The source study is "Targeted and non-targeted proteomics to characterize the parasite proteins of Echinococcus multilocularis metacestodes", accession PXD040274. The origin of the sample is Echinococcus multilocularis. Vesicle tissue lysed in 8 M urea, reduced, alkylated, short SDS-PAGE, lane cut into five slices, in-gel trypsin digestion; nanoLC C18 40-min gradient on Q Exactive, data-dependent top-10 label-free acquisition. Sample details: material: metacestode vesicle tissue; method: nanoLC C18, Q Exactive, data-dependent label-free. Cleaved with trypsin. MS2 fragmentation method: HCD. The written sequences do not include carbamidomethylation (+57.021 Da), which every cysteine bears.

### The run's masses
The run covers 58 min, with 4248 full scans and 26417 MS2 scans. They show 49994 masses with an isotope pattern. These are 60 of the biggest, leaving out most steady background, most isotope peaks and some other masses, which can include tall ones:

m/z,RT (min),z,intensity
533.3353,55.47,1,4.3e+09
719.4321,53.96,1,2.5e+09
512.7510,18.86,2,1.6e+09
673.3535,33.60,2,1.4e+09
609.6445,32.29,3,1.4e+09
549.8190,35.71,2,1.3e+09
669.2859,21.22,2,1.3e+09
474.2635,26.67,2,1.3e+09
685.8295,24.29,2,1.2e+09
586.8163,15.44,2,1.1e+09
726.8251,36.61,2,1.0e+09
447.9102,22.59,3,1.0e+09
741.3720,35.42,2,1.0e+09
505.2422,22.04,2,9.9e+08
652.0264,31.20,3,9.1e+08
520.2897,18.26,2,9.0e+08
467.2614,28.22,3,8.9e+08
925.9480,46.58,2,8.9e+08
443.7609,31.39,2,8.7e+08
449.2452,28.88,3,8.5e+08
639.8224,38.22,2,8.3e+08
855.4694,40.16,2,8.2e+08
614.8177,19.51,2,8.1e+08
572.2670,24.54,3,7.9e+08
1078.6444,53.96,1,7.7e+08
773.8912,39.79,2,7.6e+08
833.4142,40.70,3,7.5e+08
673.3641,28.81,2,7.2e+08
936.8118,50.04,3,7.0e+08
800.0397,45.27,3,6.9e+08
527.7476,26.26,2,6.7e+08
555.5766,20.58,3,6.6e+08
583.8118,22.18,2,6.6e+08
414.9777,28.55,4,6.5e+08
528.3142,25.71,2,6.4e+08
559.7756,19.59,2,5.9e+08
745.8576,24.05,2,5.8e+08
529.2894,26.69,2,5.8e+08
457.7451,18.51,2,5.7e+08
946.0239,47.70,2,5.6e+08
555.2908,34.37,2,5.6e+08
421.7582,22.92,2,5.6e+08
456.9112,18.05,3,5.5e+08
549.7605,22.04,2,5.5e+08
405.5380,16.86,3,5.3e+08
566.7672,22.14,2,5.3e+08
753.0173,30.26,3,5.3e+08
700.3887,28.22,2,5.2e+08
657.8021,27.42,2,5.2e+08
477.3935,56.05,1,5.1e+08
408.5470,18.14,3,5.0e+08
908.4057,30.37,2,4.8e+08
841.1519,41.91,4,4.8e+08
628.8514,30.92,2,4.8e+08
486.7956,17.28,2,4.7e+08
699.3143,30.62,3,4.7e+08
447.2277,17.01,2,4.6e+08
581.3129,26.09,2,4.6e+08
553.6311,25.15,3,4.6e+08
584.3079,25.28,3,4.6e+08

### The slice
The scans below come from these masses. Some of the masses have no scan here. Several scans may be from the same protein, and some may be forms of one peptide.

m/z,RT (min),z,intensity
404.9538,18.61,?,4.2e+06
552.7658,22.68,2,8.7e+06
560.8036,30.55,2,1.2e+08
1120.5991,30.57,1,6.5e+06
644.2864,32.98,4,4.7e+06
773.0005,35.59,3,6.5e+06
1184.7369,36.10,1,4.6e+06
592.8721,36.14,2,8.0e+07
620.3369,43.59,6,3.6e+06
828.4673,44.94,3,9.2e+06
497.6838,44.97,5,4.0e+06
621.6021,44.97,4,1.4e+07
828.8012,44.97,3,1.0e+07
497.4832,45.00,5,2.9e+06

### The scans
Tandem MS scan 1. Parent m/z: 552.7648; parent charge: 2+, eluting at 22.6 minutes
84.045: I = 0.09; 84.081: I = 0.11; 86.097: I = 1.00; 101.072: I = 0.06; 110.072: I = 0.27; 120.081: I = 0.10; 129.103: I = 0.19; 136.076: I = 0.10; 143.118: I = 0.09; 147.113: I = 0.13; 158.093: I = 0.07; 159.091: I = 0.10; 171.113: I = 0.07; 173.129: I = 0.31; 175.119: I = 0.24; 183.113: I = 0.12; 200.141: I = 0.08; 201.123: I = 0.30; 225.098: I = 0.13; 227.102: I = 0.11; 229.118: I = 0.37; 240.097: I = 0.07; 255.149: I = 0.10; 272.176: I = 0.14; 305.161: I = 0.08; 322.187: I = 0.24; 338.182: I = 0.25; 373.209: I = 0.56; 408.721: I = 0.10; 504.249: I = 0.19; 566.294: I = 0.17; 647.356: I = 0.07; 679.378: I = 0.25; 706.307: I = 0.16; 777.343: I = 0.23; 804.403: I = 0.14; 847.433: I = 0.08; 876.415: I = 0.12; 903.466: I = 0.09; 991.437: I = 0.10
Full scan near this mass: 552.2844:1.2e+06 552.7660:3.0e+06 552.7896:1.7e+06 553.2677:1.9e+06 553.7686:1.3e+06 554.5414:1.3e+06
Annotated peaks: immonium E-H2O at 84.045, immonium K-NH3 at 84.081, immonium L/I at 86.097, y1-H2O at 129.103, internal VA-CO at 143.118, y1 at 147.113, internal VA at 171.113, a2 at 201.123, internal PE at 227.102, b2 at 229.118, y3 at 373.209, y4 at 504.249, y6 at 706.307, y7 at 777.343, y8 at 876.415, y9 at 991.437
Best match: IDVASDMPEK
Confidence: very strong, 99%
Source protein: T complex protein 1 subunit zeta (EmuJ_000140900, A0A077RCZ4)

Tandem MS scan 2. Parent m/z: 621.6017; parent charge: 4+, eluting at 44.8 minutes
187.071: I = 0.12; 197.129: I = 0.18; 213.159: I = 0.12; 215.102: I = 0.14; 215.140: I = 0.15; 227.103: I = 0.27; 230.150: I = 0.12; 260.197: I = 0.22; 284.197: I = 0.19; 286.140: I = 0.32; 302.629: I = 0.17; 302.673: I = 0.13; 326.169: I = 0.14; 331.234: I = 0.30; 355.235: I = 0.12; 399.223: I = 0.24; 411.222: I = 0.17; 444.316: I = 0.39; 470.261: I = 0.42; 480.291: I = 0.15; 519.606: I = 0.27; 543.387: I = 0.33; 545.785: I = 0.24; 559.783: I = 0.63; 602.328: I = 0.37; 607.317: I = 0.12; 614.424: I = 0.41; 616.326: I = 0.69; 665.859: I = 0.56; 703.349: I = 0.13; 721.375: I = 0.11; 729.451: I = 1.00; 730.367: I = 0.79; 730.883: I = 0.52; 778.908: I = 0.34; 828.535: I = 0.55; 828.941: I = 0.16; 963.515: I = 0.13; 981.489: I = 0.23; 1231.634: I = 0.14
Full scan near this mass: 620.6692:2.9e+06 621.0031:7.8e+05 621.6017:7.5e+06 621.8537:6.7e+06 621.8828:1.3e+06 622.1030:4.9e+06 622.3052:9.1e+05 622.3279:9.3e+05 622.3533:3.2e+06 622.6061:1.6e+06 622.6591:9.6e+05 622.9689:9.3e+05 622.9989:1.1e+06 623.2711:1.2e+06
Annotated peaks: internal AD at 187.071, internal PV at 197.129, internal LV at 213.159, internal VD at 215.102, internal EP at 227.103, b2 at 230.150, y2 at 260.197, internal AVL at 284.197, internal VDA at 286.140, internal VEP at 326.169, y3 at 331.234, internal AVLA at 355.235, internal DAVL at 399.223, b11+++ at 411.222, y4 at 444.316, b4 at 480.291, b14+++ at 519.606, y5 at 543.387, b10++ at 559.783, b11-H2O++ at 607.317, y6 at 614.424, b11++ at 616.326, b12++ at 665.859, b13-H2O++ at 721.375, y7 at 729.451, b14++ at 778.908, b9 at 981.489, b11 at 1231.634
Best match: TKLHSDLADHLVEPVVDAVLAIK
Confidence: very strong, 99%
Source protein: T complex protein 1 subunit zeta (EmuJ_000140900, A0A077RCZ4)

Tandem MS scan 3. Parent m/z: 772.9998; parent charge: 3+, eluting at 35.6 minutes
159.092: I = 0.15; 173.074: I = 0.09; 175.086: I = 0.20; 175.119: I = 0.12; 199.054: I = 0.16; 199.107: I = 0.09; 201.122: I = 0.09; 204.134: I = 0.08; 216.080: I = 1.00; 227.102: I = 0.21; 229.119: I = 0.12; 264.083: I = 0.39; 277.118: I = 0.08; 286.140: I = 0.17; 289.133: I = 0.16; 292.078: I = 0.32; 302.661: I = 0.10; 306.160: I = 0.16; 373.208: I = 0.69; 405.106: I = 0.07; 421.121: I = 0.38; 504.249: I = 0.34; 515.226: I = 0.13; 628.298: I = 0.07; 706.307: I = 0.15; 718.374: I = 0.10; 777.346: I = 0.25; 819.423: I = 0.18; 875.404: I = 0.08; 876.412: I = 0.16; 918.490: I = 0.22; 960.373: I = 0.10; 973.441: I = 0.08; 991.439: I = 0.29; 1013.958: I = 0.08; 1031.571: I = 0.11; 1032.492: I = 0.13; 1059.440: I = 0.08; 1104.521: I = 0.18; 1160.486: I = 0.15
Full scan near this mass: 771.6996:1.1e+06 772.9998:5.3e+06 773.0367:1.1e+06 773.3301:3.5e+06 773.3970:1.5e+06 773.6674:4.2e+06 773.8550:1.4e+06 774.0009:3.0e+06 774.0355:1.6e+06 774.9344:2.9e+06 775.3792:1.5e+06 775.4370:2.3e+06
Relative to scan 1, the neutral mass is about 1212.46 Da heavier. The peaks in common include that scan's y3, y4, y6, y7, y8 and y9.
Annotated peaks: internal PE-CO at 199.107, internal LD-CO at 201.122, internal PE at 227.102, internal LD at 229.119, a2 at 264.083, internal EF at 277.118, internal DVA at 286.140, internal CK at 289.133, b2 at 292.078, y3 at 373.208, internal DEC at 405.106, b3 at 421.121, y4 at 504.249, y6 at 706.307, y7 at 777.346, y15++ at 875.404, y8 at 876.412, y9 at 991.439, y10 at 1104.521
Best match: CMEFLDECKIDVASDMPEK
Confidence: very strong, 99%
Source protein: T complex protein 1 subunit zeta (EmuJ_000140900, A0A077RCZ4)

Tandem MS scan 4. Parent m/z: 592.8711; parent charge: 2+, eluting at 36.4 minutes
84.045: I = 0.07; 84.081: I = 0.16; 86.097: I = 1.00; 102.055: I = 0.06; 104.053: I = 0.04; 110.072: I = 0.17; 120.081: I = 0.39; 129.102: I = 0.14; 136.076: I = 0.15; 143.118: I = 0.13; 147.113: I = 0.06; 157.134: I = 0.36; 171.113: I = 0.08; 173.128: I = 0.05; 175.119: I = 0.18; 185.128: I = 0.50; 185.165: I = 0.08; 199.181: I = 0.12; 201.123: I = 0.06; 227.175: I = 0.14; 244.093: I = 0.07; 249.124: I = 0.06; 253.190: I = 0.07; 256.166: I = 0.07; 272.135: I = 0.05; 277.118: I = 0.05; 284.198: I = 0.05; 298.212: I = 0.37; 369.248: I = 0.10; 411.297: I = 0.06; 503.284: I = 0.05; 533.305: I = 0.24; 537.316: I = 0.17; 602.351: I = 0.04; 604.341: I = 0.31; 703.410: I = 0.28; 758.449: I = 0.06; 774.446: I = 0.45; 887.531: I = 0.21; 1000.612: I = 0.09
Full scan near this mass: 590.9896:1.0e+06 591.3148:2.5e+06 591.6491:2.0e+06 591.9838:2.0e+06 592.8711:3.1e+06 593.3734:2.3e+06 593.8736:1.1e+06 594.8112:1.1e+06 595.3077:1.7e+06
Annotated peaks: immonium L/I at 86.097, internal AV-CO at 143.118, a2 at 157.134, internal AV at 171.113, internal SL-CO at 173.128, y1 at 175.119, b2 at 185.128, internal IL-CO at 199.181, internal SL at 201.123, internal IL at 227.175, internal LAV at 284.198, b3 at 298.212, b4 at 411.297, y5 at 533.305, y6 at 604.341, y7 at 703.410, y8 at 774.446, y9 at 887.531, y10 at 1000.612
Best match: AILLAVAGTSLR
Confidence: very strong, 99%
Source protein: T complex protein 1 subunit zeta (EmuJ_000140900, A0A077RCZ4)

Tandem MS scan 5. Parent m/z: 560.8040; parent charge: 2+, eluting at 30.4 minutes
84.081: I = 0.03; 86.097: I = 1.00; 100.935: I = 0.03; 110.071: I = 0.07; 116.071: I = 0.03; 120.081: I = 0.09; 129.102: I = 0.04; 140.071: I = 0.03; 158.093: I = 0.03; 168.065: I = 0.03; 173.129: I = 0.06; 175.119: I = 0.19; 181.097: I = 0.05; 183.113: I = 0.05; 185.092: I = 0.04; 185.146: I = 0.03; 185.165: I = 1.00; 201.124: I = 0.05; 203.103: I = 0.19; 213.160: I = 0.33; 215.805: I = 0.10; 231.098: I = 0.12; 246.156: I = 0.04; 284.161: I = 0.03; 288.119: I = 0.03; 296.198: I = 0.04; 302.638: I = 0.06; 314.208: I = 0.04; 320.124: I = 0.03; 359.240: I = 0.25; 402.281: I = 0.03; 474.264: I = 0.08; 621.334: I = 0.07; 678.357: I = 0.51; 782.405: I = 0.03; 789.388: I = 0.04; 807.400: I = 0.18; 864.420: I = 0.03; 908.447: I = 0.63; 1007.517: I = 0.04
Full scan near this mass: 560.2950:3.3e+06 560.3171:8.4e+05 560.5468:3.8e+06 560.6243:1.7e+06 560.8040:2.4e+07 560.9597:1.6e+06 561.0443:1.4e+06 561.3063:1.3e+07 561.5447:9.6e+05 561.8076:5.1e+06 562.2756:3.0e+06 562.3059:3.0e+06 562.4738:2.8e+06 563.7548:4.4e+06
Annotated peaks: immonium L/I at 86.097, immonium F at 120.081, y1-NH3 at 158.093, internal VT-CO at 173.129, y1 at 175.119, internal VT-H2O at 183.113, a2 at 185.165, internal VT at 201.124, internal TE-CO at 203.103, b2 at 213.160, internal TE at 231.098, y2 at 246.156, internal TEG at 288.119, b3-H2O at 296.198, b3 at 314.208, internal GFD at 320.124, y3 at 359.240, y4 at 474.264, y5 at 621.334, y6 at 678.357, y7-H2O at 789.388, y7 at 807.400, y8 at 908.447, y9 at 1007.517
Best match: LVTEGFDLAR
Confidence: very strong, 99%
Source protein: T complex protein 1 subunit zeta (EmuJ_000140900, A0A077RCZ4)

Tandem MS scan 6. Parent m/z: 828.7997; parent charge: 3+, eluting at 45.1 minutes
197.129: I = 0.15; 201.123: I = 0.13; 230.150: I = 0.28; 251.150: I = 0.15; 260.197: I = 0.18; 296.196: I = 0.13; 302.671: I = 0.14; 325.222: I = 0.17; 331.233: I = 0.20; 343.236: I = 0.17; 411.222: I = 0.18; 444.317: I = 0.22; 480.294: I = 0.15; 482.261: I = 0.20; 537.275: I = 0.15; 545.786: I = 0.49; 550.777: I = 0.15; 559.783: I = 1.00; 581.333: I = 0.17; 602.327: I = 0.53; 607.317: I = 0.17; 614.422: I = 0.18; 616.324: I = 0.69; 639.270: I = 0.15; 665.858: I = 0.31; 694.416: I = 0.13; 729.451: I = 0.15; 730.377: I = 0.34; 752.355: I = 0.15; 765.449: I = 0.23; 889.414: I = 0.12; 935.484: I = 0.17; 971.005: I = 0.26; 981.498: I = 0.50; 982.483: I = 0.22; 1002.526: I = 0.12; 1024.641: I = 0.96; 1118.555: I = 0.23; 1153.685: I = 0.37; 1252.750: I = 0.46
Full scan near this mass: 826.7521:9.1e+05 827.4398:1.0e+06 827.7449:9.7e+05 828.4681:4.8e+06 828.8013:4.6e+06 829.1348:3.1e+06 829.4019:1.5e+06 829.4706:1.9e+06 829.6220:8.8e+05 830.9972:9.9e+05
Annotated peaks: internal PV at 197.129, b2 at 230.150, internal LH at 251.150, y2 at 260.197, internal PVV at 296.196, b3-H2O at 325.222, y3 at 331.233, b3 at 343.236, internal PVVD at 411.222, y4 at 444.317, b4 at 480.294, internal PVVDA at 482.261, b10-H2O++ at 550.777, b10++ at 559.783, internal PVVDAV at 581.333, b11-H2O++ at 607.317, y6 at 614.422, b11++ at 616.324, b12++ at 665.858, y7 at 729.451, b13++ at 730.377, b17++ at 935.484, b18++ at 971.005, b9 at 981.498, y10 at 1024.641, b10 at 1118.555, y11 at 1153.685, y12 at 1252.750
Best match: TKLHSDLADHLVEPVVDAVLAIK as its M+1 isotope
Confidence: very strong, 99%
Source protein: T complex protein 1 subunit zeta (EmuJ_000140900, A0A077RCZ4)

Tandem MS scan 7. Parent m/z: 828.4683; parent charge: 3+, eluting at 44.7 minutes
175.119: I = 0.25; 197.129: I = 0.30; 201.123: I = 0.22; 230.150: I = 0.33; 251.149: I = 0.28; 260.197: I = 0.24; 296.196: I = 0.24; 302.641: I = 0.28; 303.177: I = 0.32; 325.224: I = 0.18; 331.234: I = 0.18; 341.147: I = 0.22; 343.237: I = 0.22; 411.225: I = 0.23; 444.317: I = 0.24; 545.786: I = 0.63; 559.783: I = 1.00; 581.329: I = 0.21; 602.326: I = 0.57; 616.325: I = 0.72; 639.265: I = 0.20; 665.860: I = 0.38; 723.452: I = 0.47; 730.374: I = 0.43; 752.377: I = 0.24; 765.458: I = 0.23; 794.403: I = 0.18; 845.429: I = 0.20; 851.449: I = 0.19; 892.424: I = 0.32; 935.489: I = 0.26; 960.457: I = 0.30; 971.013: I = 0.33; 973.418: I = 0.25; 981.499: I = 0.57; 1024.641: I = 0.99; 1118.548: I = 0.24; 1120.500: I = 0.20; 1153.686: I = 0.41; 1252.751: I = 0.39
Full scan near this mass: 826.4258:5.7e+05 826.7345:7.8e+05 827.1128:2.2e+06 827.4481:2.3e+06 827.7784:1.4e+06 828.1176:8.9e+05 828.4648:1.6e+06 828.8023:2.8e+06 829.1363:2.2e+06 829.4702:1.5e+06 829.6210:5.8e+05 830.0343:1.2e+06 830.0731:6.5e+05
Same neutral mass as scan 2, in a different charge state and at about the same time. The peaks in common include scan 2's b2, b9, b10++, b11++, b12++, y2, y3 and y4.
Annotated peaks: internal PV at 197.129, b2 at 230.150, internal LH at 251.149, y2 at 260.197, internal PVV at 296.196, b3-H2O at 325.224, y3 at 331.234, b3 at 343.237, internal PVVD at 411.225, y4 at 444.317, b10++ at 559.783, internal PVVDAV at 581.329, b11++ at 616.325, b12++ at 665.860, b13++ at 730.374, b17++ at 935.489, b18++ at 971.013, b9 at 981.499, y10 at 1024.641, b10 at 1118.548, y11 at 1153.686, y12 at 1252.751
Best match: TKLHSDLADHLVEPVVDAVLAIK
Confidence: very strong, 99%
Source protein: T complex protein 1 subunit zeta (EmuJ_000140900, A0A077RCZ4)

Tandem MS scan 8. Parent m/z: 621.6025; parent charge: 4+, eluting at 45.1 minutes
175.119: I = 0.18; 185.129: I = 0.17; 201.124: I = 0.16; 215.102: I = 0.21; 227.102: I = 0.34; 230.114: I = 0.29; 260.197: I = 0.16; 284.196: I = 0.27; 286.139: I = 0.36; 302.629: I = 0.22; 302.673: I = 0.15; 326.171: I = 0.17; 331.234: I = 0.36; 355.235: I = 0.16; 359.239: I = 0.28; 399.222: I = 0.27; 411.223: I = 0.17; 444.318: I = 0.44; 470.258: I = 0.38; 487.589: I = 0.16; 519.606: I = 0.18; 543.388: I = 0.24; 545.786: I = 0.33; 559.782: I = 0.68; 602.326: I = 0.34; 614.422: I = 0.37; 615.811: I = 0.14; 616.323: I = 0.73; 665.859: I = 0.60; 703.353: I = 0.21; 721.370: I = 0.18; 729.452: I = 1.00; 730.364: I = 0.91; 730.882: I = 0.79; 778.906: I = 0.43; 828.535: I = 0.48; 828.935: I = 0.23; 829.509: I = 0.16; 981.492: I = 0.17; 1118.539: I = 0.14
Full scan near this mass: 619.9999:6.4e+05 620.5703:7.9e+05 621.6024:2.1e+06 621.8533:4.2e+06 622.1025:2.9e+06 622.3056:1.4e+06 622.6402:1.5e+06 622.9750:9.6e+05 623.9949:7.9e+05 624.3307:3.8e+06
Same neutral mass as scan 7, at another charge and at about the same time. Recurring here: that scan's b9, b10++, b11++, b12++, y2, y3 and y4.
Annotated peaks: internal LA at 185.129, internal VD at 215.102, internal EP at 227.102, y2 at 260.197, internal AVL at 284.196, internal VDA at 286.139, internal VEP at 326.171, y3 at 331.234, internal AVLA at 355.235, internal DAVL at 399.222, b11+++ at 411.223, y4 at 444.318, b14+++ at 519.606, y5 at 543.388, b10++ at 559.782, y6 at 614.422, b11++ at 616.323, b12++ at 665.859, b13-H2O++ at 721.370, y7 at 729.452, b14++ at 778.906, b9 at 981.492
Best match: TKLHSDLADHLVEPVVDAVLAIK
Confidence: very strong, 99%
Source protein: T complex protein 1 subunit zeta (EmuJ_000140900, A0A077RCZ4)

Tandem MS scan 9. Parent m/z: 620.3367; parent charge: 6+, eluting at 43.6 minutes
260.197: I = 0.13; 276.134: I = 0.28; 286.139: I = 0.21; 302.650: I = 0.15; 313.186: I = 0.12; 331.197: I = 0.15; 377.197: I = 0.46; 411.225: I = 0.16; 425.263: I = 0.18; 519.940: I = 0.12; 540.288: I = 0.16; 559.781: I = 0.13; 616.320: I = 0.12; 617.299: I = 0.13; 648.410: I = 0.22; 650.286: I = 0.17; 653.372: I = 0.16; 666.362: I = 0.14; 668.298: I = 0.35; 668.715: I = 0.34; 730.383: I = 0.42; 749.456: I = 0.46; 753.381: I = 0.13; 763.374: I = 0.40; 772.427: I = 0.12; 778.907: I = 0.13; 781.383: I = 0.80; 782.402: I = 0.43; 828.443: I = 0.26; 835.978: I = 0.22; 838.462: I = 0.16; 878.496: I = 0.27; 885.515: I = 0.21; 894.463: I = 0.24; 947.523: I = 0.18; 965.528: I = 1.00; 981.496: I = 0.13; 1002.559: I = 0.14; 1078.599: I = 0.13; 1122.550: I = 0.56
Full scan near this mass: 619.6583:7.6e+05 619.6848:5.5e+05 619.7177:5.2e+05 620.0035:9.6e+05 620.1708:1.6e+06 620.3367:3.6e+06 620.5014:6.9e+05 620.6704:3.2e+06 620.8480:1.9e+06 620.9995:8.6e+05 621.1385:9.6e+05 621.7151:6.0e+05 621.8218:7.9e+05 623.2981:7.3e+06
Annotated peaks: internal VDA at 286.139, b11+++ at 411.225, y3 at 425.263, y4 at 540.288, b10++ at 559.781, b11++ at 616.320, y10-NH3++ at 617.299, y5 at 653.372, b13++ at 730.383, b14++ at 778.907, y6 at 782.402, b15++ at 828.443, y14++ at 838.462, b9 at 981.496, y9 at 1122.550
Best match: TKLHSDLADHLVEPVVDAVLAIKQPNEELDLHR as its M+2 isotope
Confidence: strong, 90%
Source protein: T complex protein 1 subunit zeta (EmuJ_000140900, A0A077RCZ4)

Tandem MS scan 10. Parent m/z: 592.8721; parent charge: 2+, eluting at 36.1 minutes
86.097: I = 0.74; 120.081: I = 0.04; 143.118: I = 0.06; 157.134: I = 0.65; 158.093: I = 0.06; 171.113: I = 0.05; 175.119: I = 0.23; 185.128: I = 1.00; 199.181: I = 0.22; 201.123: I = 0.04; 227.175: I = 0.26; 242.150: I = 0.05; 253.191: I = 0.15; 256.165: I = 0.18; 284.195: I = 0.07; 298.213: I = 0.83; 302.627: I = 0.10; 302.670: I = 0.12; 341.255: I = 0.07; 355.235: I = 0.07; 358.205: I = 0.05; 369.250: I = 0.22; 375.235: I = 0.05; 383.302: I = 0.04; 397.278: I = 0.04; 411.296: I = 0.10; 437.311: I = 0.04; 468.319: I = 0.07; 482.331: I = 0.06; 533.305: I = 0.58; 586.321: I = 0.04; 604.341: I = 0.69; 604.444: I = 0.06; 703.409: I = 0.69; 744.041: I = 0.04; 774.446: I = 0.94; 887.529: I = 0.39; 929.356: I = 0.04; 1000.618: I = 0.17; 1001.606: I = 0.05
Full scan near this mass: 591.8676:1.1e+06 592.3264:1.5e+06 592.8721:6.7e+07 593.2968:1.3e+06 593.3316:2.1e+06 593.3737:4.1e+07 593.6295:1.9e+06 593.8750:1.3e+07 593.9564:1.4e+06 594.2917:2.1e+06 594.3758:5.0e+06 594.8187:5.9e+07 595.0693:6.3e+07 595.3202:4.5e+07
Same precursor as scan 4 and at about the same time. The peaks in common include that scan's b4, y1, y5, y6, y7, y8, y9 and y10.
Annotated peaks: immonium L/I at 86.097, internal AV-CO at 143.118, a2 at 157.134, y1-NH3 at 158.093, internal AV at 171.113, y1 at 175.119, b2 at 185.128, internal IL-CO at 199.181, internal SL at 201.123, internal IL at 227.175, internal AVA at 242.150, internal LAV at 284.195, b3 at 298.213, y6++ at 302.670, internal LAVA at 355.235, y3-NH3 at 358.205, y3 at 375.235, a4 at 383.302, internal LLAV at 397.278, b4 at 411.296, b5 at 482.331, y5 at 533.305, y6 at 604.341, y7 at 703.409, y8 at 774.446, y9 at 887.529, y10 at 1000.618
Best match: AILLAVAGTSLR
Confidence: very strong, 99%
Source protein: T complex protein 1 subunit zeta (EmuJ_000140900, A0A077RCZ4)

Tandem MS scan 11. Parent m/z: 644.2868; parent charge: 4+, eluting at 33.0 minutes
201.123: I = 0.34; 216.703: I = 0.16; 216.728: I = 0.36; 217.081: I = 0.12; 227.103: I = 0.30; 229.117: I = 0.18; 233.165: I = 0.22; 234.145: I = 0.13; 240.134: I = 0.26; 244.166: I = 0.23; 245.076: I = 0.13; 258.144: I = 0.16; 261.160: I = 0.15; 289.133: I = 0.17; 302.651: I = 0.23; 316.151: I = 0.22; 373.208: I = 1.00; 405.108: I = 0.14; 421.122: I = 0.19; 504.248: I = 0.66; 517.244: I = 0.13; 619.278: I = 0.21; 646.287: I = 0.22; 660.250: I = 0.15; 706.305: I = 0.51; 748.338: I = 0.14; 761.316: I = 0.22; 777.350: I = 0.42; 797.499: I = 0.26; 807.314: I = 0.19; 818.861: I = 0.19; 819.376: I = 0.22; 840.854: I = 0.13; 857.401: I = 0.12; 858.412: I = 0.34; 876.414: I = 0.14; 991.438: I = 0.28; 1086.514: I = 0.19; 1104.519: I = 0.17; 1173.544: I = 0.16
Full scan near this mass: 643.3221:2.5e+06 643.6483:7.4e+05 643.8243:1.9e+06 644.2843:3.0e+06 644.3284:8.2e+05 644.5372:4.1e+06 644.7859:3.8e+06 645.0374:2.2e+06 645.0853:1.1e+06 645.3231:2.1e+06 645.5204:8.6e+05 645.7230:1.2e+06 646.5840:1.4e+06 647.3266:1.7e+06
Compared with scan 3, this peptide measures about 257.14 Da heavier. The peaks in common include scan 3's y3, y4, y6, y7, y8, y9 and y10.
Annotated peaks: internal LD-CO at 201.123, internal DE-CO at 217.081, internal PE at 227.103, internal LD at 229.117, internal FL-CO at 233.165, b2-H2O at 240.134, internal DE at 245.076, b2 at 258.144, internal FL at 261.160, internal KC at 289.133, y3 at 373.208, internal DEC at 405.108, internal CME at 421.122, y4 at 504.248, internal CKID at 517.244, y5 at 619.278, b5-H2O at 660.250, y6 at 706.305, y7 at 777.350, b6-H2O at 807.314, y14++ at 818.861, b13-H2O++ at 840.854, y8-H2O at 858.412, y8 at 876.414, y9 at 991.438, y10-H2O at 1086.514, y10 at 1104.519
Best match: EKCMEFLDECKIDVASDMPEK
Confidence: very strong, 99%
Source protein: T complex protein 1 subunit zeta (EmuJ_000140900, A0A077RCZ4)

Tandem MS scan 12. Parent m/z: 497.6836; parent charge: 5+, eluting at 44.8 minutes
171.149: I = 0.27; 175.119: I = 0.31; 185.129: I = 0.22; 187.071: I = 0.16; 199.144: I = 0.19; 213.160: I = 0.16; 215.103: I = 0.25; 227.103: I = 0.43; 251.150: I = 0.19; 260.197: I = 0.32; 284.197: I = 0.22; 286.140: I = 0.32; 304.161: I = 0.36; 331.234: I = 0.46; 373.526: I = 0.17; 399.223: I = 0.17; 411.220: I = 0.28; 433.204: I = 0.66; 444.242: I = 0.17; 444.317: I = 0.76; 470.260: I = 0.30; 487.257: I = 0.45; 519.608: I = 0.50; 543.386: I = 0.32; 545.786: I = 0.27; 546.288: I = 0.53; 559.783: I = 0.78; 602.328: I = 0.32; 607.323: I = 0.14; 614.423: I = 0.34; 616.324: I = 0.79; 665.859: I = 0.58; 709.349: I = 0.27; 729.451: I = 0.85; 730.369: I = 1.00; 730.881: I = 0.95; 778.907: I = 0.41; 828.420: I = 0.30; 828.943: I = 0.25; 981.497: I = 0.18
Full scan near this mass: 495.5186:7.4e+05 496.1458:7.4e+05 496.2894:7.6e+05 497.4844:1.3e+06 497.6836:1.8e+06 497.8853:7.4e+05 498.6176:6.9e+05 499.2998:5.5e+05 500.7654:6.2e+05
Annotated peaks: internal VV-CO at 171.149, internal LA at 185.129, internal AD at 187.071, internal VV at 199.144, internal LV at 213.160, internal VD at 215.103, internal EP at 227.103, internal LH at 251.150, y2 at 260.197, internal AVL at 284.197, internal VDA at 286.140, y3 at 331.234, b10+++ at 373.526, internal DAVL at 399.223, b11+++ at 411.220, b12+++ at 444.242, y4 at 444.317, b13+++ at 487.257, b14+++ at 519.608, y5 at 543.386, b10++ at 559.783, b11-H2O++ at 607.323, y6 at 614.423, b11++ at 616.324, b12++ at 665.859, y7 at 729.451, b14++ at 778.907, b9 at 981.497
Best match: TKLHSDLADHLVEPVVDAVLAIK as its M+1 isotope
Confidence: very strong, 99%
Source protein: T complex protein 1 subunit zeta (EmuJ_000140900, A0A077RCZ4)

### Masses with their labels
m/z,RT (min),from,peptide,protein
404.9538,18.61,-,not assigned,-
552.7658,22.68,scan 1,IDVASDMPEK,T complex protein 1 subunit zeta (A0A077RCZ4)
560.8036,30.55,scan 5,LVTEGFDLAR,T complex protein 1 subunit zeta (A0A077RCZ4)
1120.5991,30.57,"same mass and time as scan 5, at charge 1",LVTEGFDLAR,T complex protein 1 subunit zeta (A0A077RCZ4)
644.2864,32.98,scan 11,EKCMEFLDECKIDVASDMPEK,T complex protein 1 subunit zeta (A0A077RCZ4)
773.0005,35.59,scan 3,CMEFLDECKIDVASDMPEK,T complex protein 1 subunit zeta (A0A077RCZ4)
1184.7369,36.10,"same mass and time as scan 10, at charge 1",AILLAVAGTSLR,T complex protein 1 subunit zeta (A0A077RCZ4)
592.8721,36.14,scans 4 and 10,AILLAVAGTSLR,T complex protein 1 subunit zeta (A0A077RCZ4)
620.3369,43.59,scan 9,TKLHSDLADHLVEPVVDAVLAIKQPNEELDLHR as its M+2 isotope,T complex protein 1 subunit zeta (A0A077RCZ4)
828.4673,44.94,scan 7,TKLHSDLADHLVEPVVDAVLAIK,T complex protein 1 subunit zeta (A0A077RCZ4)
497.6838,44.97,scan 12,TKLHSDLADHLVEPVVDAVLAIK as its M+1 isotope,T complex protein 1 subunit zeta (A0A077RCZ4)
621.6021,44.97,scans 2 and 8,TKLHSDLADHLVEPVVDAVLAIK,T complex protein 1 subunit zeta (A0A077RCZ4)
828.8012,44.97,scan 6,TKLHSDLADHLVEPVVDAVLAIK as its M+1 isotope,T complex protein 1 subunit zeta (A0A077RCZ4)
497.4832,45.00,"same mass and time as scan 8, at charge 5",TKLHSDLADHLVEPVVDAVLAIK,T complex protein 1 subunit zeta (A0A077RCZ4)

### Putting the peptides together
- Scans 1, 2, 3, 4, 5, 6, 7, 8, 9, 10, 11 and 12: 7 peptides of T complex protein 1 subunit zeta (EmuJ_000140900, A0A077RCZ4). These scans cover residues 118-193 of its 547 residues.